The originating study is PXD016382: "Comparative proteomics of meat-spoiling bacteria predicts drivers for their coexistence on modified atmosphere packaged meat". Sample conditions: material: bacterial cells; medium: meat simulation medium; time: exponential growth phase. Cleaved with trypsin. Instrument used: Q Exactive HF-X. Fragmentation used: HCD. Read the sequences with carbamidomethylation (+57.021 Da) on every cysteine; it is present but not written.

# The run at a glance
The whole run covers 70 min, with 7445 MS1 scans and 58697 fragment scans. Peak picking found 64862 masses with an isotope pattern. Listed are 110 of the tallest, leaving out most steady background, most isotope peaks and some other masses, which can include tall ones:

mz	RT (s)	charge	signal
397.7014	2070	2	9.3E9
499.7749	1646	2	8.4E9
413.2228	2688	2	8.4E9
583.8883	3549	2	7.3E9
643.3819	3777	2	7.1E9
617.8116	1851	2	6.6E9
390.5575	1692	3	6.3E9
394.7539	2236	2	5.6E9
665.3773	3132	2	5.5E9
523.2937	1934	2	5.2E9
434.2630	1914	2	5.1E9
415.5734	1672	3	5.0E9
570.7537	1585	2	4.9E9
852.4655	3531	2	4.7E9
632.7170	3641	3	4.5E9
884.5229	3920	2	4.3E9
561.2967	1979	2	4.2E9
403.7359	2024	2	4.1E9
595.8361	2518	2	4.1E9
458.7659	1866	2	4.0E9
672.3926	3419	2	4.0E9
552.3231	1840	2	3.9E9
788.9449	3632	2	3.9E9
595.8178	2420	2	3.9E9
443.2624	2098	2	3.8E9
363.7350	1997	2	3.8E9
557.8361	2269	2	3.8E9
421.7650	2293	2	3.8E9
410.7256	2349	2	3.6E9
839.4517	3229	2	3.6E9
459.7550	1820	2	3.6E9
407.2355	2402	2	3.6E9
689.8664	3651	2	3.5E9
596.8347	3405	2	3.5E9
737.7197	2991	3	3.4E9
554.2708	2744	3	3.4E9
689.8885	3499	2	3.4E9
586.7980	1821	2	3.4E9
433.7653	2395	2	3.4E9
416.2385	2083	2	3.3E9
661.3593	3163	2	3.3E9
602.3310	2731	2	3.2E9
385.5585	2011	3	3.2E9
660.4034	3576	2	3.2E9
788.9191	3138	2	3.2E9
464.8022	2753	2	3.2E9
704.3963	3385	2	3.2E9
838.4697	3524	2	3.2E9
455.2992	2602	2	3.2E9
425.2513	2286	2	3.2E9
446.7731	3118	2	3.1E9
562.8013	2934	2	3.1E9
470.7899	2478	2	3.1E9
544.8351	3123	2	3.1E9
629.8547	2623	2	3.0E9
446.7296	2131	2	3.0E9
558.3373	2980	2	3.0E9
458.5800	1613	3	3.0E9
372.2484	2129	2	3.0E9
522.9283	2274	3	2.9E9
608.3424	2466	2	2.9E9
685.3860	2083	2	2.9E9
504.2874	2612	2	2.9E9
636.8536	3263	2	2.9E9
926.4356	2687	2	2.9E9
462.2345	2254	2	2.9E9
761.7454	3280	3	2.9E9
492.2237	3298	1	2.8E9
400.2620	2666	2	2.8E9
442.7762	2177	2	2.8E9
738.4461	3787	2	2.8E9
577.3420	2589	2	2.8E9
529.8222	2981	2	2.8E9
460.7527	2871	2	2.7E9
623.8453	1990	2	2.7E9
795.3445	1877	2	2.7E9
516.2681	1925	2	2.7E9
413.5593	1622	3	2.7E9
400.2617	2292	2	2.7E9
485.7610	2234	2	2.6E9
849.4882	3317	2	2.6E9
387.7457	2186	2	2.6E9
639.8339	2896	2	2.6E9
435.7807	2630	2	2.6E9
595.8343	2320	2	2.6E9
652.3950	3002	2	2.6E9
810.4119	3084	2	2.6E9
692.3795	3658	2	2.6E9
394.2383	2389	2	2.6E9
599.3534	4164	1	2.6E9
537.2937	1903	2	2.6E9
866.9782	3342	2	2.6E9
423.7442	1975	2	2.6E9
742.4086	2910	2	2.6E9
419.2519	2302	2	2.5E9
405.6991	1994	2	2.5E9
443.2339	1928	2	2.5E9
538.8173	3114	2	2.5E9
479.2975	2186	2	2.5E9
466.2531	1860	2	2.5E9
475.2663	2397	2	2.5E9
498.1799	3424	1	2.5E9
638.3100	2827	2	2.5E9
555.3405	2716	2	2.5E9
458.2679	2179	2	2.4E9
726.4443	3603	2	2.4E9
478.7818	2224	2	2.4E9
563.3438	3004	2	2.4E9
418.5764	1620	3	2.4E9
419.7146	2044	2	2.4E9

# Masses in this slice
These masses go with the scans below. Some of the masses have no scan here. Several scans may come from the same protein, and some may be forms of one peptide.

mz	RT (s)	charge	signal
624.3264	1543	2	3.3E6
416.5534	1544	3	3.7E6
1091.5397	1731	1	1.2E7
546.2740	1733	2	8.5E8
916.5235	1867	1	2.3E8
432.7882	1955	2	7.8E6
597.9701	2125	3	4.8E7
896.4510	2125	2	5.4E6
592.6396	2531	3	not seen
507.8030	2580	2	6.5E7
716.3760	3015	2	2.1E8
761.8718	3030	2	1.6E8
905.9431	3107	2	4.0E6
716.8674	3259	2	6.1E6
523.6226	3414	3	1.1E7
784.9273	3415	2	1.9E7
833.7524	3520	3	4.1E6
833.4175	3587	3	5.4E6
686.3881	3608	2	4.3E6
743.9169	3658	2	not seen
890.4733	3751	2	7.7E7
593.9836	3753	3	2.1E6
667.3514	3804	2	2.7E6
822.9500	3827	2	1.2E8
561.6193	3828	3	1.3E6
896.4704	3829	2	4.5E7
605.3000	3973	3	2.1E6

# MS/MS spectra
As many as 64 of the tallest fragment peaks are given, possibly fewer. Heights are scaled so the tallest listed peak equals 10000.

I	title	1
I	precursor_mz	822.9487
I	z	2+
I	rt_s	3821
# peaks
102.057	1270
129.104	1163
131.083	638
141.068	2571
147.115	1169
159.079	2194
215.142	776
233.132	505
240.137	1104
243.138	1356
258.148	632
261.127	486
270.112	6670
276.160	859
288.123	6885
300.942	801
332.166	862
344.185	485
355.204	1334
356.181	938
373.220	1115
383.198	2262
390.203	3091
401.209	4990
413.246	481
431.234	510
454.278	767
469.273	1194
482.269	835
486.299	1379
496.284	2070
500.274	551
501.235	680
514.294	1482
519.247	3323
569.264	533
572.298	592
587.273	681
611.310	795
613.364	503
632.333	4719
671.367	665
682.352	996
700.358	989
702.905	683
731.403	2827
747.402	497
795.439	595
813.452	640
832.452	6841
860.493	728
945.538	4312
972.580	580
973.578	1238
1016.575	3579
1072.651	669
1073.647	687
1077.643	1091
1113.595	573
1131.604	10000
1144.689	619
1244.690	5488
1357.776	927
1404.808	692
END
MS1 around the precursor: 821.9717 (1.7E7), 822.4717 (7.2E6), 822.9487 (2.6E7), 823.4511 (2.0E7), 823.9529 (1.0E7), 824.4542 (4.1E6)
Fragment assignments:
* 147.12 = y1 +K
* 276.16 = y2 +E
* 390.20 = y3 +N
* 519.25 = y4 +E
* 632.33 = y5 +L
* 731.40 = y6 +V
* 832.45 = y7 +T
* 945.54 = y8 +L
* 1016.58 = y9 +A
* 1131.60 = y10 +D
* 1244.69 = y11 +L
* 1357.78 = y12 +L
* 159.08 = b2 +GT
* 288.12 = b3 +E
* 401.21 = b4 +L
* 514.29 = b5 +L
* 700.36 = b7 +DA
* 813.45 = b8 +L
* 129.10 = y1-H2O
* 258.15 = y2-H2O
* 501.24 = y4-H2O
* 500.27 = y9-NH3^2
* 1113.60 = y10-H2O
* 141.07 = b2-H2O
* 270.11 = b3-H2O
* 383.20 = b4-H2O
* 496.28 = b5-H2O
* 611.31 = b6-H2O
* 682.35 = b7-H2O
* 795.44 = b8-H2O
* 131.08 = a2
* 486.30 = a5
* 215.14 = int LT
* 243.14 = int EL
* 344.19 = int TEL
* 413.25 = int LLDA
* 102.06 = imm(E)
Proposed peptides:
1. GTELLDALTVLENEK - 0.99
Protein: Transcription termination/antitermination protein NusA (nusA, A0A1D2LU93)

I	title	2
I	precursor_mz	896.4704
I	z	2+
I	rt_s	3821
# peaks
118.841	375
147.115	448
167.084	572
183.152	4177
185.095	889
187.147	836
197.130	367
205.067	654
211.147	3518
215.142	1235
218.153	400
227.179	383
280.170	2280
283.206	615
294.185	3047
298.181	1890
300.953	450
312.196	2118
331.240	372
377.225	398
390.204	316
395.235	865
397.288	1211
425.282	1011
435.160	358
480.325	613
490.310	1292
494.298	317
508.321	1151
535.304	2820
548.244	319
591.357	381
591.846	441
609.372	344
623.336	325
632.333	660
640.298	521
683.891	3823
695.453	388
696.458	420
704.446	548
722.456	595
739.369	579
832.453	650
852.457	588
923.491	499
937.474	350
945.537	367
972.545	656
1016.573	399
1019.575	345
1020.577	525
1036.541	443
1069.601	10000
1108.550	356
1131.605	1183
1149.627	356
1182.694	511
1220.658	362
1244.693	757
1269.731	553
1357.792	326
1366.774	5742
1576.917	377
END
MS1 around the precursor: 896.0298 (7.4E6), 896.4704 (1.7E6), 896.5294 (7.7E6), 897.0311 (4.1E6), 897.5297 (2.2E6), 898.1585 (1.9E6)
Relative to scan 1, the neutral mass is about 147.04 Da heavier. Shared peaks include scan 1's y1, y3, y5, y7, y8, y9, y10 and y11. Moved by the same mass: scan 1's b3 to 435.16 (b4 here), b4 to 548.24 (b5 here).
Fragment assignments:
* 147.12 = y1 +K
* 390.20 = y3 +NE
* 632.33 = y5 +LE
* 832.45 = y7 +TV
* 945.54 = y8 +L
* 1016.57 = y9 +A
* 1131.61 = y10 +D
* 1244.69 = y11 +L
* 205.07 = b2 +M[+15.9949]G
* 435.16 = b4 +TE
* 548.24 = b5 +L
Proposed peptides:
1. M[+15.9949]GTELLDALTVLENEK - 0.90
Protein: Transcription termination/antitermination protein NusA (nusA, A0A1D2LU93)

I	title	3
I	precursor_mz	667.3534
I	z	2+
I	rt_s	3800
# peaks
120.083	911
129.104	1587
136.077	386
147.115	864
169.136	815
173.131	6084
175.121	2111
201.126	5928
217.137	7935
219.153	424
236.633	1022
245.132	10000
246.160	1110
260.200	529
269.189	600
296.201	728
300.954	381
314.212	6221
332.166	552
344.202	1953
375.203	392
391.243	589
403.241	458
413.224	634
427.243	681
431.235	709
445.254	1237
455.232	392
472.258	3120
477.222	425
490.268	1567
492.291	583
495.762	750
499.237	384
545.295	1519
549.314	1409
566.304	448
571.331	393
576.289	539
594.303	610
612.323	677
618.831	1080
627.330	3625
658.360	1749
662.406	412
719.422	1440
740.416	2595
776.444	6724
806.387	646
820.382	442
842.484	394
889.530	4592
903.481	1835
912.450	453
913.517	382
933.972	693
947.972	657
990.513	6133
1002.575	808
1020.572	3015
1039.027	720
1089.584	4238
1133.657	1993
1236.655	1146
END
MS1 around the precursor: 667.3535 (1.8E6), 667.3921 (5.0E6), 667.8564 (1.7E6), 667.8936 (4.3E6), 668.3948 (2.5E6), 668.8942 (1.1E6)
Fragment assignments:
* 175.12 = y1 +R
* 490.27 = y4 +SLD
* 627.33 = y5 +H
* 740.42 = y6 +I
* 903.48 = y7 +Y
* 990.51 = y8 +S
* 495.76 = y8^2
* 1089.58 = y9 +V
* 545.30 = y9^2
* 1236.66 = y10 +F
* 618.83 = y10^2
* 245.13 = b2 +PF
* 344.20 = b3 +V
* 431.24 = b4 +S
* 594.30 = b5 +Y
* 472.26 = y4-H2O
* 413.22 = b4-H2O
* 576.29 = b5-H2O
* 217.14 = a2
* 403.24 = a4
* 566.30 = a5
* 658.36 = prec-H2O^2
* 173.13 = int SL-CO
* 201.13 = int SL
* 120.08 = imm(F)
* 136.08 = imm(Y)
Proposed peptides:
1. PFVSYIHSLDR - 0.90
Protein: Pyridoxal phosphate homeostasis protein (BTBSAS_30107, A0A1D2LWJ8)

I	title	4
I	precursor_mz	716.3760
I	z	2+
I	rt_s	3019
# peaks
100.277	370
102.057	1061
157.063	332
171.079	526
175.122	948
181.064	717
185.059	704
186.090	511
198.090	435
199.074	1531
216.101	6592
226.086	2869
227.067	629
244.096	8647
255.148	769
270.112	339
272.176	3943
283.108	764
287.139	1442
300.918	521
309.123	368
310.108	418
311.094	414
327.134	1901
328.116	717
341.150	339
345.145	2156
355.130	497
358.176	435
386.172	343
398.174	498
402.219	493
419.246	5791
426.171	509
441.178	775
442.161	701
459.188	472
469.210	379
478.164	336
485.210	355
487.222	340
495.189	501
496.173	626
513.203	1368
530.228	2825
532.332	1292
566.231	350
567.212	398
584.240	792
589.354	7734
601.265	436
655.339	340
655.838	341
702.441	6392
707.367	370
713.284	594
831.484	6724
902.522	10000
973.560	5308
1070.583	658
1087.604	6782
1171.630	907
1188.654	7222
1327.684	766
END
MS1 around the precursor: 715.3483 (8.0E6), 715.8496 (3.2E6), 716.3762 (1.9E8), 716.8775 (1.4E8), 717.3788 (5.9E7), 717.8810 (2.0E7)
Fragment assignments:
* 175.12 = y1 +R
* 272.18 = y2 +P
* 419.25 = y3 +F
* 532.33 = y4 +I
* 589.35 = y5 +G
* 702.44 = y6 +L
* 831.48 = y7 +E
* 902.52 = y8 +A
* 973.56 = y9 +A
* 1087.60 = y10 +N
* 1188.65 = y11 +T
* 244.10 = b2 +NE
* 345.15 = b3 +T
* 459.19 = b4 +N
* 530.23 = b5 +A
* 601.27 = b6 +A
* 255.15 = y2-NH3
* 402.22 = y3-NH3
* 1070.58 = y10-NH3
* 1171.63 = y11-NH3
* 226.09 = b2-H2O
* 227.07 = b2-NH3
* 327.13 = b3-H2O
* 328.12 = b3-NH3
* 441.18 = b4-H2O
* 442.16 = b4-NH3
* 513.20 = b5-NH3
* 584.24 = b6-NH3
* 713.28 = b7-NH3
* 216.10 = a2
* 707.37 = prec-H2O^2
* 186.09 = int NA
* 287.14 = int TNA
* 358.18 = int TNAA
* 386.17 = int NAAE
* 102.06 = imm(E)
Proposed peptides:
1. NETNAAELGIFPR - 0.99
Protein: Transcription termination/antitermination protein NusA (nusA, A0A1D2LU93)

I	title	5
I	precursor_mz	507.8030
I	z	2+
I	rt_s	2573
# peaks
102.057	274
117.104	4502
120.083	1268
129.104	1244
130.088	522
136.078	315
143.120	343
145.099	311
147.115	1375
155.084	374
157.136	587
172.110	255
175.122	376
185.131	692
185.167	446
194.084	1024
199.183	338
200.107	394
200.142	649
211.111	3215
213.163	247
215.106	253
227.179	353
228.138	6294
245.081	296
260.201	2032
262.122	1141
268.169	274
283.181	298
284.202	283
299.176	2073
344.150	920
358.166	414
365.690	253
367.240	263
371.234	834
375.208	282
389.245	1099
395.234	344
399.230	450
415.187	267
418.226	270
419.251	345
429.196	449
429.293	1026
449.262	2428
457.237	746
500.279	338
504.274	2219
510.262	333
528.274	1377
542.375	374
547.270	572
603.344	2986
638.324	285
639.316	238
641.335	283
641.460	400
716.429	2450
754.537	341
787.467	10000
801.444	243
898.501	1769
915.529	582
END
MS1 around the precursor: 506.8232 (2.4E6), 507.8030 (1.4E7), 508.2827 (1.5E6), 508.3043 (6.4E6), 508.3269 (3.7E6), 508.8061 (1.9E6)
Fragment assignments:
* 147.12 = y1 +K
* 260.20 = y2 +L
* 389.25 = y3 +E
* 504.27 = y4 +D
* 603.34 = y5 +V
* 716.43 = y6 +I
* 787.47 = y7 +A
* 915.53 = y8 +Q
* 228.14 = b2 +VQ
* 299.18 = b3 +A
* 129.10 = y1-H2O
* 130.09 = y1-NH3
* 371.23 = y3-H2O
* 898.50 = y8-NH3
* 449.26 = y8-H2O^2
* 211.11 = b2-NH3
* 395.23 = b4-NH3
* 200.14 = a2
* 157.14 = int AI-CO
* 172.11 = int QA-CO
* 185.13 = int AI
* 185.17 = int IV-CO
* 200.11 = int QA
* 213.16 = int IV
* 215.11 = int VD
* 245.08 = int DE
* 284.20 = int AIV
* 344.15 = int VDE
* 358.17 = int DEL
* 399.23 = int AIVD
* 457.24 = int IVDE
* 102.06 = imm(E)
Proposed peptides:
1. VQAIVDELK - 0.99
Protein: Transcription termination/antitermination protein NusA (nusA, A0A1D2LU93)

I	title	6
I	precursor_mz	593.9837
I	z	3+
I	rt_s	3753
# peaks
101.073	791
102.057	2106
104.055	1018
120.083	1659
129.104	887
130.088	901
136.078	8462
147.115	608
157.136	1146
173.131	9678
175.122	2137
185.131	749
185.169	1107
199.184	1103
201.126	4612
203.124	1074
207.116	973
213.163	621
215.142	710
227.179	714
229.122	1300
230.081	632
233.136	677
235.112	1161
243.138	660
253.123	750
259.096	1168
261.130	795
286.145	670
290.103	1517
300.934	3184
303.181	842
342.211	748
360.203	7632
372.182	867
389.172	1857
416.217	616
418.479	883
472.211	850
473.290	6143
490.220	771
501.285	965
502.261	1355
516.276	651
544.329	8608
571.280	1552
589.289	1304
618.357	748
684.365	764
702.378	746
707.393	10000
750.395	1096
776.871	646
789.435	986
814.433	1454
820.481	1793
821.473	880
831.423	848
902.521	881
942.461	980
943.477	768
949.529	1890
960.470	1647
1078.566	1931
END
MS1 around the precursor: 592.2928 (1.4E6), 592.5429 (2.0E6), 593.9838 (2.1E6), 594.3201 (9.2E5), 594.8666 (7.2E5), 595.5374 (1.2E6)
Fragment assignments:
* 175.12 = y1 +R
* 303.18 = y2 +Q
* 360.20 = y3 +G
* 473.29 = y4 +L
* 544.33 = y5 +A
* 707.39 = y6 +Y
* 820.48 = y7 +L
* 949.53 = y8 +E
* 1078.57 = y9 +E
* 201.13 = b2 +TV
* 490.22 = b5 +SSD
* 589.29 = b6 +V
* 702.38 = b7 +I
* 831.42 = b8 +E
* 960.47 = b9 +E
* 472.21 = b5-H2O
* 571.28 = b6-H2O
* 684.37 = b7-H2O
* 942.46 = b9-H2O
* 173.13 = a2
* 157.14 = int AL-CO
* 185.13 = int AL
* 185.17 = int VI-CO
* 207.12 = int YA-CO
* 213.16 = int VI
* 215.14 = int IE-CO
* 235.11 = int YA
* 243.14 = int IE
* 259.10 = int EE
* 290.10 = int SSD
* 372.18 = int IEE
* 389.17 = int VSSD
* 101.07 = imm(Q)
* 102.06 = imm(E)
* 136.08 = imm(Y)
Proposed peptides:
1. TVSSDVIEELYALGQR - 0.99
Protein: Pyridoxal phosphate homeostasis protein (BTBSAS_30107, A0A1D2LWJ8)

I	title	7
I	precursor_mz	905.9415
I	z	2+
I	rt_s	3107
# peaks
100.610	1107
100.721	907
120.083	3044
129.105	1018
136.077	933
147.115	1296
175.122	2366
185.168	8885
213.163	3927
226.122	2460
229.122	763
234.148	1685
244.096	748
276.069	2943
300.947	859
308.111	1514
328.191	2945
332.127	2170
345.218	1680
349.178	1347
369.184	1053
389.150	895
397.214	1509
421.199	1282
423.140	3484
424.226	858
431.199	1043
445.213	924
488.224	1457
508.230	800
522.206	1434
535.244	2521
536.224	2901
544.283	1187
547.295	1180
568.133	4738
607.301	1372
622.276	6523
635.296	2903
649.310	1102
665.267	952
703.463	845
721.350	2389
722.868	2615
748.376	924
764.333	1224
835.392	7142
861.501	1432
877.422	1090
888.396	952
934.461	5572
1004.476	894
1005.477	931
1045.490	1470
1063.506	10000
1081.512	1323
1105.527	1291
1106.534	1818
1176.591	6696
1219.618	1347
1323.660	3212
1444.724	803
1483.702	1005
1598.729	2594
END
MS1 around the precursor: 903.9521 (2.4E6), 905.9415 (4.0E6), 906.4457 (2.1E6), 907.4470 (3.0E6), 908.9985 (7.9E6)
Fragment assignments:
* 147.12 = y1 +K
* 234.15 = y2 +S
* 349.18 = y3 +D
* 535.24 = y5 +GE
* 622.28 = y6 +S
* 721.35 = y7 +V
* 835.39 = y8 +N
* 934.46 = y9 +V
* 1063.51 = y10 +E
* 1176.59 = y11 +I
* 1323.66 = y12 +F
* 1483.70 = y13 +C
* 1598.73 = y14 +D
* 213.16 = b2 +VI
* 328.19 = b3 +D
* 488.22 = b4 +C
* 635.30 = b5 +F
* 748.38 = b6 +I
* 877.42 = b7 +E
* 129.11 = y1-H2O
* 1045.49 = y10-H2O
* 185.17 = a2
* 607.30 = a5
* 229.12 = int ID
* 276.07 = int DC
* 308.11 = int CF
* 421.20 = int CFI
* 423.14 = int DCF
* 536.22 = int IDCF
* 120.08 = imm(F)
Proposed peptides:
1. VIDCFIEVNVSGEDSK - 0.99
Protein: Pyridoxal phosphate homeostasis protein (BTBSAS_30107, A0A1D2LWJ8)

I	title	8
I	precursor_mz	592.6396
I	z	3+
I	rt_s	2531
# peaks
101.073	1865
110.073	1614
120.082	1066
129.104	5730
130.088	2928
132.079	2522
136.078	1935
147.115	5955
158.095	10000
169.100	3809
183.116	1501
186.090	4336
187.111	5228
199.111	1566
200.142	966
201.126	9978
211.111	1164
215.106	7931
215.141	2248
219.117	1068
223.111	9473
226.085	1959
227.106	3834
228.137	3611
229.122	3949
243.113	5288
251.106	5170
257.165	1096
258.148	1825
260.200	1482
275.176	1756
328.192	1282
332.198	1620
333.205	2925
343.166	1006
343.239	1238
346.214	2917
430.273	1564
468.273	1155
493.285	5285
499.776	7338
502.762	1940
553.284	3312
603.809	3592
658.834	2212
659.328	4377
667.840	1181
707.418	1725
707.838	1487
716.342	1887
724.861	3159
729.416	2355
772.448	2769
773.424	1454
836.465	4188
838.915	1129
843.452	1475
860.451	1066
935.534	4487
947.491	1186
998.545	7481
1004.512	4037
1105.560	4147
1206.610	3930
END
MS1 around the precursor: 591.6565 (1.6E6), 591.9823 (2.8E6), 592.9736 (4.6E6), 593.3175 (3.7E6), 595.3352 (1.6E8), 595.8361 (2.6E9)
Fragment assignments:
* 147.12 = y1 +K
* 275.18 = y2 +Q
* 346.21 = y3 +A
* 493.29 = y4 +F
* 729.42 = y6 +HV
* 860.45 = y7 +M
* 947.49 = y8 +S
* 1004.51 = y9 +G
* 502.76 = y9^2
* 1105.56 = y10 +T
* 553.28 = y10^2
* 1206.61 = y11 +T
* 603.81 = y11^2
* 667.84 = y12^2 +Q
* 724.86 = y13^2 +N
* 838.92 = y15^2 +DI
* 215.11 = b2 +VD
* 328.19 = b3 +I
* 129.10 = y1-H2O
* 130.09 = y1-NH3
* 257.17 = y2-H2O
* 258.15 = y2-NH3
* 658.83 = y12-H2O^2
* 659.33 = y12-NH3^2
* 716.34 = y13-NH3^2
* 187.11 = a2
* 343.17 = int DIN
* 101.07 = imm(Q)
* 110.07 = imm(H)
* 120.08 = imm(F)
Proposed peptides:
1. VDINQTTGSMHVFAQK - 0.99
Protein: Transcription termination/antitermination protein NusA (nusA, A0A1D2LU93)

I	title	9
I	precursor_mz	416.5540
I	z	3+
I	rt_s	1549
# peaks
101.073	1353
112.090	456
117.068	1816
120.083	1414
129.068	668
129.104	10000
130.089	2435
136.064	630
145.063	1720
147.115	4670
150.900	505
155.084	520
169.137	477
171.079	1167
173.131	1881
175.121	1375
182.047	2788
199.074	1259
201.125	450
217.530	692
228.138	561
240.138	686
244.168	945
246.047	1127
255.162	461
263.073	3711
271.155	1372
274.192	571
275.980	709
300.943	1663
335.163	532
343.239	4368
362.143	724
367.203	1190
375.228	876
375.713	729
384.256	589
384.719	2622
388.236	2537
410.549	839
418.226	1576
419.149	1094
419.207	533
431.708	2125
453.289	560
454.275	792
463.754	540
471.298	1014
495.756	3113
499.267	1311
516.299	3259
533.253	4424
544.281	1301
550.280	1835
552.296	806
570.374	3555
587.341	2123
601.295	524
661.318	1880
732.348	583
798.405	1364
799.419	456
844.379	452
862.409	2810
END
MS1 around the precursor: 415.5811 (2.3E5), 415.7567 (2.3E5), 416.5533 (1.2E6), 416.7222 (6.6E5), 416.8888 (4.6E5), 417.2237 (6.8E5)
Fragment assignments:
* 175.12 = y1 +R
* 274.19 = y2 +V
* 388.24 = y3 +N
* 516.30 = y4 +Q
* 587.34 = y5 +A
* 271.16 = b2 +RN
* 418.23 = b3 +F
* 533.25 = b4 +D
* 661.32 = b5 +Q
* 732.35 = b6 +A
* 499.27 = y4-NH3
* 410.55 = prec-H2O^3
* 101.07 = imm(Q)
* 112.09 = imm(R-NH3)
* 120.08 = imm(F)
Proposed peptides:
1. RNFDQAQNVR - 0.99
Protein: Transcription termination/antitermination protein NusA (nusA, A0A1D2LU93)

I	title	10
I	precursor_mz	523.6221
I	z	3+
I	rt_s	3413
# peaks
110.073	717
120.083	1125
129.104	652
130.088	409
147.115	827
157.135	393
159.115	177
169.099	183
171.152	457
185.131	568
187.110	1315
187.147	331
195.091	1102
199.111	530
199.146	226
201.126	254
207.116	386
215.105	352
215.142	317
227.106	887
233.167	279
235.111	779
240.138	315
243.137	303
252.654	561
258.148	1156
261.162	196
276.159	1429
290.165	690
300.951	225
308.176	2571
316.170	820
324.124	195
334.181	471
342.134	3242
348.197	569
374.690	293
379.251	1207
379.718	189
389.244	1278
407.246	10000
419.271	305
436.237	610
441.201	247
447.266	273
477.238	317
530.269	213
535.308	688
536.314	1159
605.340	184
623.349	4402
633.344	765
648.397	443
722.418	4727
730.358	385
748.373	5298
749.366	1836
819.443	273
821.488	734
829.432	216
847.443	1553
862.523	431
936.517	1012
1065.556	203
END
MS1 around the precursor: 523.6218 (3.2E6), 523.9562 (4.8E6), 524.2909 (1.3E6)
Fragment assignments:
* 147.12 = y1 +K
* 276.16 = y2 +E
* 389.24 = y3 +I
* 536.31 = y4 +F
* 623.35 = y5 +S
* 722.42 = y6 +V
* 821.49 = y7 +V
* 936.52 = y8 +D
* 1065.56 = y9 +E
* 195.09 = b2 +HG
* 308.18 = b3 +L
* 407.25 = b4 +V
* 252.65 = b5^2 +P
* 633.34 = b6 +E
* 748.37 = b7 +D
* 374.69 = b7^2
* 847.44 = b8 +V
* 129.10 = y1-H2O
* 130.09 = y1-NH3
* 258.15 = y2-H2O
* 605.34 = y5-H2O
* 290.17 = b3-H2O
* 730.36 = b7-H2O
* 829.43 = b8-H2O
* 379.25 = a4
* 819.44 = a8
* 159.12 = int VS-CO
* 169.10 = int VS-H2O
* 171.15 = int VV-CO
* 187.11 = int VS
* 199.11 = int PE-CO
* 199.15 = int VV
* 207.12 = int SF-CO
* 215.11 = int DV
* 215.14 = int IE-CO
* 227.11 = int PE
* 233.17 = int FI-CO
* 235.11 = int SF
* 243.14 = int IE
* 261.16 = int FI
* 316.17 = int VSF-H2O
* 324.12 = int PED-H2O
* 334.18 = int VSF
* 342.13 = int PED
* 348.20 = int SFI
* 441.20 = int VPED
* 447.27 = int VSFI
* 477.24 = int SFIE
* 110.07 = imm(H)
* 120.08 = imm(F)
Proposed peptides:
1. HGLVPEDVVSFIEK - 0.99
Protein: Pyridoxal phosphate homeostasis protein (BTBSAS_30107, A0A1D2LWJ8)

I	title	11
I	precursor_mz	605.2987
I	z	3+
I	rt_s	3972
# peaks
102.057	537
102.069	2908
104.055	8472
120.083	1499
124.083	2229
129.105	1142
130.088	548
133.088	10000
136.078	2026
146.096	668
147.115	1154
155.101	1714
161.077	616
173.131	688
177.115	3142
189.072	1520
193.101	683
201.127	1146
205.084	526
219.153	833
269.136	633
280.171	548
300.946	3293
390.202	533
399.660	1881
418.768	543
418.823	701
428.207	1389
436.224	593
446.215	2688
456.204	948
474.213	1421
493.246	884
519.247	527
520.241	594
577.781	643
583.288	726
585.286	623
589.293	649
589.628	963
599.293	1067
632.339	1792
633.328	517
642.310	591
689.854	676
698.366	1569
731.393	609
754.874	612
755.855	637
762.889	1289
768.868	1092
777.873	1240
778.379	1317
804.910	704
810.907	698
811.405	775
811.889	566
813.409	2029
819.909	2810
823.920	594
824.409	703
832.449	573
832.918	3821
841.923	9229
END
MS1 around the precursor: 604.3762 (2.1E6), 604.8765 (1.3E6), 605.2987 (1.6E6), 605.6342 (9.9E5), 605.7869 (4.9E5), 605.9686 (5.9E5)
Relative to scan 2, the neutral mass is about 21.95 Da heavier. The peaks in common include that scan's y1, y3, y5 and y7.
Fragment assignments:
* 147.12 = y1 +K
* 390.20 = y3 +NE
* 519.25 = y4 +E
* 632.34 = y5 +L
* 731.39 = y6 +V
* 832.45 = y7 +T
* 585.29 = y10^2 +D[+37.9469]AL
* 698.37 = y12^2 +LL
* 762.89 = y13^2 +E
* 813.41 = y14^2 +T
* 841.92 = y15^2 +G
* 189.07 = b2 +MG
* 129.11 = y1-H2O
* 130.09 = y1-NH3
* 689.85 = y12-NH3^2
* 804.91 = y14-NH3^2
* 832.92 = y15-H2O^2
* 161.08 = a2
* 599.29 = prec-H2O^3
* 102.06 = imm(E)
* 104.06 = imm(M)
Proposed peptides:
1. MGTELLDALTVLENEK with a calcium ion in place of two protons (+37.947 Da); the site is not settled - 0.90
Protein: Transcription termination/antitermination protein NusA (nusA, A0A1D2LU93)

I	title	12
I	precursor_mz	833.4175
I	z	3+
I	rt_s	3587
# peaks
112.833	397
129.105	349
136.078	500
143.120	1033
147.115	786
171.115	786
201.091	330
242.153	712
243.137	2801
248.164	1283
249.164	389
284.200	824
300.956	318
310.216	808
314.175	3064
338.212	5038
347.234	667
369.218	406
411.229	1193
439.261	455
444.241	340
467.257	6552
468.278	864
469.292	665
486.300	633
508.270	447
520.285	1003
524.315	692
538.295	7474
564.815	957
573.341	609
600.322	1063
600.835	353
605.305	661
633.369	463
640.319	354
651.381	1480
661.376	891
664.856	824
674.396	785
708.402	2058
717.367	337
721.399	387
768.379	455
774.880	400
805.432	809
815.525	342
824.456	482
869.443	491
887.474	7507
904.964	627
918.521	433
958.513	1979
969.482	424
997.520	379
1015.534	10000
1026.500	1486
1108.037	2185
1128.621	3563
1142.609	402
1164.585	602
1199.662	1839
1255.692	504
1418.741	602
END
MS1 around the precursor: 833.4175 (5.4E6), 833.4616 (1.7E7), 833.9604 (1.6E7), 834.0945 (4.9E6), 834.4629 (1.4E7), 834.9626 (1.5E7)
Fragment assignments:
* 573.34 = y5
* 674.40 = y6 +T
* 805.43 = y7 +M
* 918.52 = y8 +I
* 717.37 = y12^2
* 774.88 = y13^2 +D
* 904.96 = y15^2 +FI
* 969.48 = y16^2 +E
* 1026.50 = y17^2 +N
* 1108.04 = y18^2 +Y
* 1164.59 = y19^2 +I
* 171.12 = b2 +GI
* 284.20 = b3 +I
* 1015.53 = y9-H2O
* 508.27 = y9-H2O^2
* 143.12 = a2
* 136.08 = imm(Y)
Proposed peptides:
1. GIIYNEFIDREDDIMTGIVER - 0.90
Protein: Transcription termination/antitermination protein NusA (nusA, A0A1D2LU93)

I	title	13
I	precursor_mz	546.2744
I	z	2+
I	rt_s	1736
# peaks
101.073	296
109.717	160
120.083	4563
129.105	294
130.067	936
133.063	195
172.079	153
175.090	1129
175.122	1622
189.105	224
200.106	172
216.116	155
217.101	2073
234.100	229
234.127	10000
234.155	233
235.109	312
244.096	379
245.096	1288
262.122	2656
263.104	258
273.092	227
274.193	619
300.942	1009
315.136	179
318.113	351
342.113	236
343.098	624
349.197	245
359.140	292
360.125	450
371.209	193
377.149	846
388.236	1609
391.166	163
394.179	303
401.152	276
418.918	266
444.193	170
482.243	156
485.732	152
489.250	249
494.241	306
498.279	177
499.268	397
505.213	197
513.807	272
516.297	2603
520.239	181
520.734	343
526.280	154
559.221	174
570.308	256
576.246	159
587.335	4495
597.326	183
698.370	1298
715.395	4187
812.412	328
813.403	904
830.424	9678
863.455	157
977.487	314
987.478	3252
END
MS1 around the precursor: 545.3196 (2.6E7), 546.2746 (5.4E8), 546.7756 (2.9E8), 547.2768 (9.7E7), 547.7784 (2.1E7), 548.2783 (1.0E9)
Against scan 9, the neutral mass is about 156.11 Da lighter. Recurring here: scan 9's y1, y2, y3, y4 and y5. Shifted by that mass: scan 9's b3 to 262.12 (b2 here), b4 to 377.15 (b3 here), b5 to 505.21 (b4 here), b6 to 576.25 (b5 here).
Fragment assignments:
* 175.12 = y1 +R
* 274.19 = y2 +V
* 388.24 = y3 +N
* 516.30 = y4 +Q
* 587.34 = y5 +A
* 715.40 = y6 +Q
* 830.42 = y7 +D
* 977.49 = y8 +F
* 489.25 = y8^2
* 262.12 = b2 +NF
* 377.15 = b3 +D
* 505.21 = b4 +Q
* 576.25 = b5 +A
* 371.21 = y3-NH3
* 499.27 = y4-NH3
* 570.31 = y5-NH3
* 698.37 = y6-NH3
* 812.41 = y7-H2O
* 813.40 = y7-NH3
* 245.10 = b2-NH3
* 359.14 = b3-H2O
* 360.13 = b3-NH3
* 559.22 = b5-NH3
* 234.13 = a2
* 200.11 = int QA
* 244.10 = int DQ
* 315.14 = int DQA
* 391.17 = int FDQ
* 101.07 = imm(Q)
* 120.08 = imm(F)
Proposed peptides:
1. NFDQAQNVR - 0.99
Protein: Transcription termination/antitermination protein NusA (nusA, A0A1D2LU93)

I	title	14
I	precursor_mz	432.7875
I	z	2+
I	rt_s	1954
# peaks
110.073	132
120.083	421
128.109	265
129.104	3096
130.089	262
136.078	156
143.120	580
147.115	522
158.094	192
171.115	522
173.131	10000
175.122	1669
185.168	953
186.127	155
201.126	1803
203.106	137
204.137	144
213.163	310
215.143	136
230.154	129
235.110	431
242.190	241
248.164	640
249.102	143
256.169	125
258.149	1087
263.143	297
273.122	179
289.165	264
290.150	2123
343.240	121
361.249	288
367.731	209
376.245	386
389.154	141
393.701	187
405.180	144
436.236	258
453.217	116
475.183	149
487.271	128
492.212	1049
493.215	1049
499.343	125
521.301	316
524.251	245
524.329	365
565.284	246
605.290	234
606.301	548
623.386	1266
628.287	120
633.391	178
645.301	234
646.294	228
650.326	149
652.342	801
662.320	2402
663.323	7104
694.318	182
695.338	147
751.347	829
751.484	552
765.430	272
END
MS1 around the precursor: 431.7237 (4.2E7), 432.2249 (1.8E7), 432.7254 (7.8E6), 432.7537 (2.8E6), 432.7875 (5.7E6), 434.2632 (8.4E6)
Fragment assignments:
* 147.12 = y1 +K
* 248.16 = y2 +T
* 361.25 = y3 +I
* 623.39 = y5 +VY
* 751.48 = y6 +K
* 376.25 = y6^2
* 242.19 = b2 +IK
* 129.10 = y1-H2O
* 130.09 = y1-NH3
* 230.15 = y2-H2O
* 343.24 = y3-H2O
* 367.73 = y6-NH3^2
* 136.08 = imm(Y)
Proposed peptides:
1. IKVYITK - 0.90
Protein: Transcription termination/antitermination protein NusA (nusA, A0A1D2LU93)
Apparently also in the isolation window: SLGLSDDR [z=2] - y1 175.12, b2 201.13, b3 258.15, y2 290.15, y3 405.18, y4 492.21, y6 662.32

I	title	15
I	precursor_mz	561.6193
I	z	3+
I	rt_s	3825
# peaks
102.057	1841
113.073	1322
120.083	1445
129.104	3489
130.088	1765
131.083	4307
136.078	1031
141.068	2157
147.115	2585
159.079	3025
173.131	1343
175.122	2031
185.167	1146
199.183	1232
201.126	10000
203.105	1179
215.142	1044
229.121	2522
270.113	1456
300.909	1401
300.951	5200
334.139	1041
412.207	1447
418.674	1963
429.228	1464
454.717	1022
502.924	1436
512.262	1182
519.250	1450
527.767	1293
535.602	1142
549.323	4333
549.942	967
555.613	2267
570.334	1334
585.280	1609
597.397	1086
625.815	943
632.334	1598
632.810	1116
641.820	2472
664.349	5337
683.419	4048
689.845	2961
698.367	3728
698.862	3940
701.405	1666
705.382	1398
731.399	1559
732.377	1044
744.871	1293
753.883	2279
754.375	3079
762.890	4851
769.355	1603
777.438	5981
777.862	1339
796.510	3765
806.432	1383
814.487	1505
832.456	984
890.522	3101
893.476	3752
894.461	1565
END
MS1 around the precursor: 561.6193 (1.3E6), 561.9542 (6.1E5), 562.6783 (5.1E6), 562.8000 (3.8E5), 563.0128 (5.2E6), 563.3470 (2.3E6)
Compared with scan 1, this peptide measures about 37.95 Da heavier. Recurring here: scan 1's b2, y1, y4, y5, y6 and y7.
Fragment assignments:
* 147.12 = y1 +K
* 519.25 = y4 +ENE
* 632.33 = y5 +L
* 731.40 = y6 +V
* 832.46 = y7 +T
* 585.28 = y10^2 +D[+37.9469]AL
* 641.82 = y11^2 +L
* 698.37 = y12^2 +L
* 762.89 = y13^2 +E
* 159.08 = b2 +GT
* 129.10 = y1-H2O
* 130.09 = y1-NH3
* 632.81 = y11-H2O^2
* 689.85 = y12-NH3^2
* 753.88 = y13-H2O^2
* 754.38 = y13-NH3^2
* 141.07 = b2-H2O
* 270.11 = b3-H2O
* 131.08 = a2
* 555.61 = prec-H2O^3
* 102.06 = imm(E)
Proposed peptides:
1. GTELLDALTVLENEK and a calcium ion in place of two protons (+37.947 Da), position not fixed by the fragments - 0.90
Protein: Transcription termination/antitermination protein NusA (nusA, A0A1D2LU93)

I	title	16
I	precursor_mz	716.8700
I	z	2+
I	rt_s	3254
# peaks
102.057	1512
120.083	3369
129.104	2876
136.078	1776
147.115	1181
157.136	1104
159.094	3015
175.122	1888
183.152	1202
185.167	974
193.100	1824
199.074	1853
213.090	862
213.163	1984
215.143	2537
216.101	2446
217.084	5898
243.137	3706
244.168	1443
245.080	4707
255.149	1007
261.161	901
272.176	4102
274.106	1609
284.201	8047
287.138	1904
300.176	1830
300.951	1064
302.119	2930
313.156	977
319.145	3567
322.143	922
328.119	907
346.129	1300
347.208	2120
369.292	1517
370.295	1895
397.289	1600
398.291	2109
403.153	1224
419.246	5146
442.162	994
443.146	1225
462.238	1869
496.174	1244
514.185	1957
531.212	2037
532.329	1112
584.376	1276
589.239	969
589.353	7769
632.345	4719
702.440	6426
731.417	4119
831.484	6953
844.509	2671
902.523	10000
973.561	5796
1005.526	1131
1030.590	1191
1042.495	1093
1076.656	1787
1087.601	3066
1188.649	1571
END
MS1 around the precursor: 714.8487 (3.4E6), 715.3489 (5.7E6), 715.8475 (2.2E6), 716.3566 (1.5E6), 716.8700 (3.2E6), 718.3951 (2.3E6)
Relative to scan 4, this peptide measures about 0.99 Da heavier. The peaks in common include scan 4's y4, y5, y6, y7, y8, y9, y10 and y11. Moved by the same mass: that scan's b2 to 245.08, b3 to 346.13, b5 to 531.21.
Fragment assignments:
* 175.12 = y1 +R
* 272.18 = y2 +P
* 419.25 = y3 +F
* 532.33 = y4 +I
* 589.35 = y5 +G
* 702.44 = y6 +L
* 831.48 = y7 +E
* 902.52 = y8 +A
* 973.56 = y9 +A
* 1087.60 = y10 +N
* 1188.65 = y11 +T
* 245.08 = b2 +N[+0.9840]E
* 346.13 = b3 +T
* 531.21 = b5 +NA
* 255.15 = y2-NH3
* 328.12 = b3-H2O
* 442.16 = b4-H2O
* 443.15 = b4-NH3
* 514.19 = b5-NH3
* 217.08 = a2
* 215.14 = int EL-CO
* 216.10 = int TN
* 243.14 = int EL
* 284.20 = int LGI
* 287.14 = int TNA
* 102.06 = imm(E)
* 120.08 = imm(F)
Proposed peptides:
1. N[+0.9840]ETNAAELGIFPR - 0.95
Protein: Transcription termination/antitermination protein NusA (nusA, A0A1D2LU93)

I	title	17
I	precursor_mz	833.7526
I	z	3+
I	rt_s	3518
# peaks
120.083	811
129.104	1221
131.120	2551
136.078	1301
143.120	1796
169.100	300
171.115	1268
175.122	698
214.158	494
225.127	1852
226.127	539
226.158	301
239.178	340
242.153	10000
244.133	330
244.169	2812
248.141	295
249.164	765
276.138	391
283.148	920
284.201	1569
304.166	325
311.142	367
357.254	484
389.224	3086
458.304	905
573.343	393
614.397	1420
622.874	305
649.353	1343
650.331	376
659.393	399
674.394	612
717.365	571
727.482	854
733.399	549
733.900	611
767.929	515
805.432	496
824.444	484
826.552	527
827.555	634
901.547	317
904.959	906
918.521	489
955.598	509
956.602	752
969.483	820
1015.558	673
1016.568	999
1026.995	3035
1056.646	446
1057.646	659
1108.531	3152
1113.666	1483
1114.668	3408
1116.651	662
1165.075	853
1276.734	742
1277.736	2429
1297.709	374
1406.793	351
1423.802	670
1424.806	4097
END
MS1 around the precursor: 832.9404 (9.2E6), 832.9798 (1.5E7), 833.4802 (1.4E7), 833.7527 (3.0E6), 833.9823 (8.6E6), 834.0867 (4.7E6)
Against scan 12, the neutral mass is about 1.01 Da heavier. The peaks in common include that scan's b3, y5, y6, y7, y8, y12^2, y15^2 and y16^2. Moved by the same mass, divided by the ion's charge: scan 12's y17^2 to 1027.00, y18^2 to 1108.53, y19^2 to 1165.08.
Fragment assignments:
* 175.12 = y1 +R
* 304.17 = y2 +E
* 573.34 = y5 +GIV
* 674.39 = y6 +T
* 805.43 = y7 +M
* 918.52 = y8 +I
* 717.37 = y12^2
* 904.96 = y15^2 +FID
* 969.48 = y16^2 +E
* 1027.00 = y17^2 +N[+0.9840]
* 1108.53 = y18^2 +Y
* 1165.08 = y19^2 +I
* 171.12 = b2 +GI
* 284.20 = b3 +I
* 143.12 = a2
* 120.08 = imm(F)
* 136.08 = imm(Y)
Proposed peptides:
1. GIIYN[+0.9840]EFIDREDDIMTGIVER - 0.99
Protein: Transcription termination/antitermination protein NusA (nusA, A0A1D2LU93)

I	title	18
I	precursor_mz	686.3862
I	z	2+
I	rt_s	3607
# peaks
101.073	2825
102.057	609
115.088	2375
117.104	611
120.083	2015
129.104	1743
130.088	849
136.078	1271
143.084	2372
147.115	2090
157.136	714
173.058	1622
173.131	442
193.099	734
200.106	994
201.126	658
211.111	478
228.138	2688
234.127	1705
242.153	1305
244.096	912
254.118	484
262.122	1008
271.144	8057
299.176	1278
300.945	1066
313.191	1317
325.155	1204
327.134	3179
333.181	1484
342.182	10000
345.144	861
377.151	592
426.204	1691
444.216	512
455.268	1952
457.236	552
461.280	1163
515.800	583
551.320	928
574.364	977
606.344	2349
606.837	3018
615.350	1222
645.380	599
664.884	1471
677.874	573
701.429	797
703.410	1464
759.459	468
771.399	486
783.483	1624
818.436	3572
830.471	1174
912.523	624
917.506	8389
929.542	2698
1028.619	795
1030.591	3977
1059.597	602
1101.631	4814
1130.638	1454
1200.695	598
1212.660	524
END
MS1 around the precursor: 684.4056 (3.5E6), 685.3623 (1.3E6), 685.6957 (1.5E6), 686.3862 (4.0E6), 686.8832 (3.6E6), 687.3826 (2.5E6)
Fragment assignments:
* 147.12 = y1 +K
* 333.18 = y3 +GE
* 461.28 = y4 +K
* 574.36 = y5 +L
* 703.41 = y6 +E
* 818.44 = y7 +D
* 917.51 = y8 +V
* 1030.59 = y9 +I
* 515.80 = y9^2
* 1101.63 = y10 +A
* 551.32 = y10^2
* 615.35 = y11^2 +Q
* 143.08 = b1 +[+43.0058]-V
* 271.14 = b2 +Q
* 342.18 = b3 +A
* 455.27 = b4 +I
* 129.10 = y1-H2O
* 130.09 = y1-NH3
* 1212.66 = y11-NH3
* 606.34 = y11-H2O^2
* 606.84 = y11-NH3^2
* 254.12 = b2-NH3
* 325.16 = b3-NH3
* 115.09 = a1
* 677.87 = prec-NH3^2
* 200.11 = int QA
* 313.19 = int QAI
* 457.24 = int IVDE
* 101.07 = imm(Q)
* 102.06 = imm(E)
Proposed peptides:
1. [+43.0058]-VQAIVDELKGEK - 0.80
Protein: Transcription termination/antitermination protein NusA (nusA, A0A1D2LU93), if the peptide is right

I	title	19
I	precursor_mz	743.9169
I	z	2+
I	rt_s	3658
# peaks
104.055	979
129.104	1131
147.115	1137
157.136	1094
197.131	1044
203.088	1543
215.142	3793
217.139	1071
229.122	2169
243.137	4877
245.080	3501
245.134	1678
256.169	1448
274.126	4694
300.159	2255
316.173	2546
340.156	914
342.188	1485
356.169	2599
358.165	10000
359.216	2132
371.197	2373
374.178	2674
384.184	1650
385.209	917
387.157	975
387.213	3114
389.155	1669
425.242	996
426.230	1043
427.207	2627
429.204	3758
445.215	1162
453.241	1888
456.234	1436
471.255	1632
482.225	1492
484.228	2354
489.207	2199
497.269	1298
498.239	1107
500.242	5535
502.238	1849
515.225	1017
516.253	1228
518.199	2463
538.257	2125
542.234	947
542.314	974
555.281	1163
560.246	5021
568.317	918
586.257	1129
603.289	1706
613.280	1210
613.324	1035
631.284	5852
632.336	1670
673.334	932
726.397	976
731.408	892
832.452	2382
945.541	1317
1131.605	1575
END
Against scan 1, this peptide measures about 158.06 Da lighter. The peaks in common include that scan's y1, y5, y6, y7, y8 and y10.
Fragment assignments:
* 147.12 = y1 +K
* 632.34 = y5
* 731.41 = y6 +V
* 832.45 = y7 +T
* 945.54 = y8 +L
* 1131.61 = y10 +DA
* 243.14 = b2 +EL
* 471.26 = b4 +LD
* 129.10 = y1-H2O
* 453.24 = b4-H2O
* 215.14 = a2
Proposed peptides:
1. ELLDALTVLENEK - 0.90
Protein: Transcription termination/antitermination protein NusA (nusA, A0A1D2LU93)

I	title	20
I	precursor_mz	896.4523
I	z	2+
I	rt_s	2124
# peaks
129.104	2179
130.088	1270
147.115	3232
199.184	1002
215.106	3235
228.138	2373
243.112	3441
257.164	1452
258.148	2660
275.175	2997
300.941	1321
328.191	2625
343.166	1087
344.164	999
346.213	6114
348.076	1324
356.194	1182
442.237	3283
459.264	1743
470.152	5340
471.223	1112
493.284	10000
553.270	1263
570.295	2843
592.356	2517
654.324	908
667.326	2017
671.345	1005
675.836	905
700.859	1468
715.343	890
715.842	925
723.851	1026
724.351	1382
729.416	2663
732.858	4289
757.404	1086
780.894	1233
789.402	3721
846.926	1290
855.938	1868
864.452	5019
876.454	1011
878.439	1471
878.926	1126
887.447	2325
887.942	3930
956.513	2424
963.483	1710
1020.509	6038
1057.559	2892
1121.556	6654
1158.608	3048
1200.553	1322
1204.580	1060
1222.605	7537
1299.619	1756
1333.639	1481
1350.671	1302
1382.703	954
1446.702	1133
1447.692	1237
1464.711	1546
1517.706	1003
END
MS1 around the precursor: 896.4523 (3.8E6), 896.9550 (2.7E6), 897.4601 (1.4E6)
Relative to scan 8, this peptide measures about 15.99 Da heavier. Recurring here: that scan's b2, b3, y1, y2, y3, y4 and y6. Shifted by that mass: that scan's y7 to 876.45, y8 to 963.48, y9 to 1020.51, y10 to 1121.56, y11 to 1222.61.
Fragment assignments:
* 147.12 = y1 +K
* 275.18 = y2 +Q
* 346.21 = y3 +A
* 493.28 = y4 +F
* 592.36 = y5 +V
* 729.42 = y6 +H
* 876.45 = y7 +M[+15.9949]
* 963.48 = y8 +S
* 1020.51 = y9 +G
* 1121.56 = y10 +T
* 1222.61 = y11 +T
* 1350.67 = y12 +Q
* 675.84 = y12^2
* 1464.71 = y13 +N
* 732.86 = y13^2
* 789.40 = y14^2 +I
* 215.11 = b2 +VD
* 328.19 = b3 +I
* 442.24 = b4 +N
* 570.30 = b5 +Q
* 671.35 = b6 +T
* 1200.55 = b11
* 1299.62 = b12 +V
* 723.85 = b13^2 +F
* 129.10 = y1-H2O
* 130.09 = y1-NH3
* 257.16 = y2-H2O
* 258.15 = y2-NH3
* 956.51 = y9-CH4SO
* 1057.56 = y10-CH4SO
* 1158.61 = y11-CH4SO
* 1333.64 = y12-NH3
* 667.33 = y12-NH3^2
* 1446.70 = y13-H2O
* 1447.69 = y13-NH3
* 700.86 = y13-CH4SO^2
* 724.35 = y13-NH3^2
* 757.40 = y14-CH4SO^2
* 780.89 = y14-NH3^2
* 553.27 = b5-NH3
* 654.32 = b6-NH3
* 864.45 = prec-CH4SO^2
* 887.45 = prec-H2O^2
* 887.94 = prec-NH3^2
* 228.14 = int IN
* 243.11 = int NQ
* 343.17 = int DIN
* 344.16 = int NQT
* 471.22 = int DINQ
Proposed peptides:
1. VDINQTTGSM[+15.9949]HVFAQK - 0.99
Protein: Transcription termination/antitermination protein NusA (nusA, A0A1D2LU93)

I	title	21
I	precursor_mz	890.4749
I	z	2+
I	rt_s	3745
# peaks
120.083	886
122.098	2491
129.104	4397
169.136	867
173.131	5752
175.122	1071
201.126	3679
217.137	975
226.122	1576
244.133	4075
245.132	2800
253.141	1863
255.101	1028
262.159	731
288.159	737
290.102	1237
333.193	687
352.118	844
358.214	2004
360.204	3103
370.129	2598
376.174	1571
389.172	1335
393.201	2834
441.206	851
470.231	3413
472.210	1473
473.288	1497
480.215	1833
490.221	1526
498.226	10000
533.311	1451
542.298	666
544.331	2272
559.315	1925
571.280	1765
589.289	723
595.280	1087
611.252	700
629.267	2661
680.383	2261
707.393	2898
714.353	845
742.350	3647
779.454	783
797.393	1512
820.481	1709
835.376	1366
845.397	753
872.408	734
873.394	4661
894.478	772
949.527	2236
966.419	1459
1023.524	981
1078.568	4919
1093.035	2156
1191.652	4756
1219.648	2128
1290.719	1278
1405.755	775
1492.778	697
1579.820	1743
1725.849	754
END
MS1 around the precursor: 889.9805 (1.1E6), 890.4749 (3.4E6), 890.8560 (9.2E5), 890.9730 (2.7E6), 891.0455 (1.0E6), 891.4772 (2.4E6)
The same neutral mass as scan 6, at another charge and at about the same time. Shared peaks include that scan's y1, y3, y4, y5, y6, y7, y8 and y9.
Fragment assignments:
* 175.12 = y1 +R
* 360.20 = y3 +GQ
* 473.29 = y4 +L
* 544.33 = y5 +A
* 707.39 = y6 +Y
* 820.48 = y7 +L
* 949.53 = y8 +E
* 1078.57 = y9 +E
* 1191.65 = y10 +I
* 1290.72 = y11 +V
* 1405.76 = y12 +D
* 1492.78 = y13 +S
* 1579.82 = y14 +S
* 201.13 = b2 +TV
* 288.16 = b3 +S
* 490.22 = b5 +SD
* 589.29 = b6 +V
* 472.21 = b5-H2O
* 571.28 = b6-H2O
* 173.13 = a2
* 290.10 = int SSD
* 389.17 = int VSSD
Proposed peptides:
1. TVSSDVIEELYALGQR - 0.99
Protein: Pyridoxal phosphate homeostasis protein (BTBSAS_30107, A0A1D2LWJ8)

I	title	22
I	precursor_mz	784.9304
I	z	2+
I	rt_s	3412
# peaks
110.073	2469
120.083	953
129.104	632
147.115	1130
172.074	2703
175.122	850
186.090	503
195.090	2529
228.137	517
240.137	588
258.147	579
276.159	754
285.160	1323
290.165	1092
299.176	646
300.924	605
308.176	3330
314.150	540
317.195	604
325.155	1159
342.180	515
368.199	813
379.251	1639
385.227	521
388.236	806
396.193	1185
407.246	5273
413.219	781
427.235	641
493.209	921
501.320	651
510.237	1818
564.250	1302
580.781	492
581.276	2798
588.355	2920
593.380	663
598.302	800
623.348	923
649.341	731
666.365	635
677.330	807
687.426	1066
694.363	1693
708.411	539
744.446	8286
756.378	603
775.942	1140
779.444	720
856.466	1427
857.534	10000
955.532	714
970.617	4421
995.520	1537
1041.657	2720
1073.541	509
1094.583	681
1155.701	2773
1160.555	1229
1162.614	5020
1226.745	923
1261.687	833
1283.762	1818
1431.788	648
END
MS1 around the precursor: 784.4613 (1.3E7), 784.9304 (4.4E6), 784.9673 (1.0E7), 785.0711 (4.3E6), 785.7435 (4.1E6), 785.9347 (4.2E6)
Same neutral mass as scan 10, at another charge and at about the same time. Shared peaks include scan 10's b2, b3, b4, y1, y2 and y5.
Fragment assignments:
* 147.12 = y1 +K
* 276.16 = y2 +E
* 623.35 = y5 +SFI
* 1162.61 = y10
* 1261.69 = y11 +V
* 1431.79 = y13 +GL
* 195.09 = b2 +HG
* 308.18 = b3 +L
* 407.25 = b4 +V
* 129.10 = y1-H2O
* 258.15 = y2-H2O
* 290.17 = b3-H2O
* 379.25 = a4
* 110.07 = imm(H)
* 120.08 = imm(F)
Proposed peptides:
1. HGLVPEDVVSFIEK - 0.99
Protein: Pyridoxal phosphate homeostasis protein (BTBSAS_30107, A0A1D2LWJ8)
Apparently also in the isolation window: GNLGANAILGVSIAAAR [z=2] - b2 172.07, y1 175.12, b3 285.16, y3 317.20, b4 342.18, y4 388.24, b5 413.22, y5 501.32, y6 588.36, b7 598.30, y7 687.43, y8 744.45, y9 857.53, y10 970.62, y11 1041.66, y12 1155.70, y13 1226.75, y14 1283.76

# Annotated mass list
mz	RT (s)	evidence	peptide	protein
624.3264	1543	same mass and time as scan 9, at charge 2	RNFDQAQNVR	nusA
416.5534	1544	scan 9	RNFDQAQNVR	nusA
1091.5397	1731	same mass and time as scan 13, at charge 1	NFDQAQNVR	nusA
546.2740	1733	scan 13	NFDQAQNVR	nusA
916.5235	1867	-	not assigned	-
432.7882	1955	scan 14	IKVYITK	nusA
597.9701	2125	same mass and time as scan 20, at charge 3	VDINQTTGSM[+15.9949]HVFAQK	nusA
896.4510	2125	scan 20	VDINQTTGSM[+15.9949]HVFAQK	nusA
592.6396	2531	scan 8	VDINQTTGSMHVFAQK	nusA
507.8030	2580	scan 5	VQAIVDELK	nusA
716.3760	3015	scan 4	NETNAAELGIFPR	nusA
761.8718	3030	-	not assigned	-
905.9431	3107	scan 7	VIDCFIEVNVSGEDSK	Pyridoxal phosphate homeostasis protein (A0A1D2LWJ8)
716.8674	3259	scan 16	N[+0.9840]ETNAAELGIFPR	nusA
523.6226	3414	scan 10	HGLVPEDVVSFIEK	Pyridoxal phosphate homeostasis protein (A0A1D2LWJ8)
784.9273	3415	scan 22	HGLVPEDVVSFIEK	Pyridoxal phosphate homeostasis protein (A0A1D2LWJ8)
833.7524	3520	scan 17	GIIYN[+0.9840]EFIDREDDIMTGIVER	nusA
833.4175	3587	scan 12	GIIYNEFIDREDDIMTGIVER	nusA
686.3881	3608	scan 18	[+43.0058]-VQAIVDELKGEK (uncertain)	nusA, if the peptide is right
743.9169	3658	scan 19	ELLDALTVLENEK	nusA
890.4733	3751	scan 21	TVSSDVIEELYALGQR	Pyridoxal phosphate homeostasis protein (A0A1D2LWJ8)
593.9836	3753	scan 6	TVSSDVIEELYALGQR	Pyridoxal phosphate homeostasis protein (A0A1D2LWJ8)
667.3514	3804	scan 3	PFVSYIHSLDR	Pyridoxal phosphate homeostasis protein (A0A1D2LWJ8)
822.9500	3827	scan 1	GTELLDALTVLENEK	nusA
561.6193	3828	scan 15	GTELLDALTVLENEK, carrying a calcium ion in place of two protons (+37.947 Da) at an undetermined site	nusA
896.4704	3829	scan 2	M[+15.9949]GTELLDALTVLENEK	nusA
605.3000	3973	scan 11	MGTELLDALTVLENEK plus a calcium ion in place of two protons (+37.947 Da), site not determined	nusA

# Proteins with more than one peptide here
- Scans 1, 2, 4, 5, 8, 9, 11, 12, 13, 14, 15, 16, 17, 19 and 20: 10 peptides of Transcription termination/antitermination protein NusA (nusA, A0A1D2LU93). These scans cover residues 1-16, 37-62, 124-144, 178-184, 258-266 and 339-351 of its 397 residues. Scan 18 may belong here too.
- Scans 3, 6, 7, 10, 21 and 22: 4 peptides of Pyridoxal phosphate homeostasis protein (BTBSAS_30107, A0A1D2LWJ8). These scans cover residues 33-48, 90-100 and 114-143 of its 224 residues.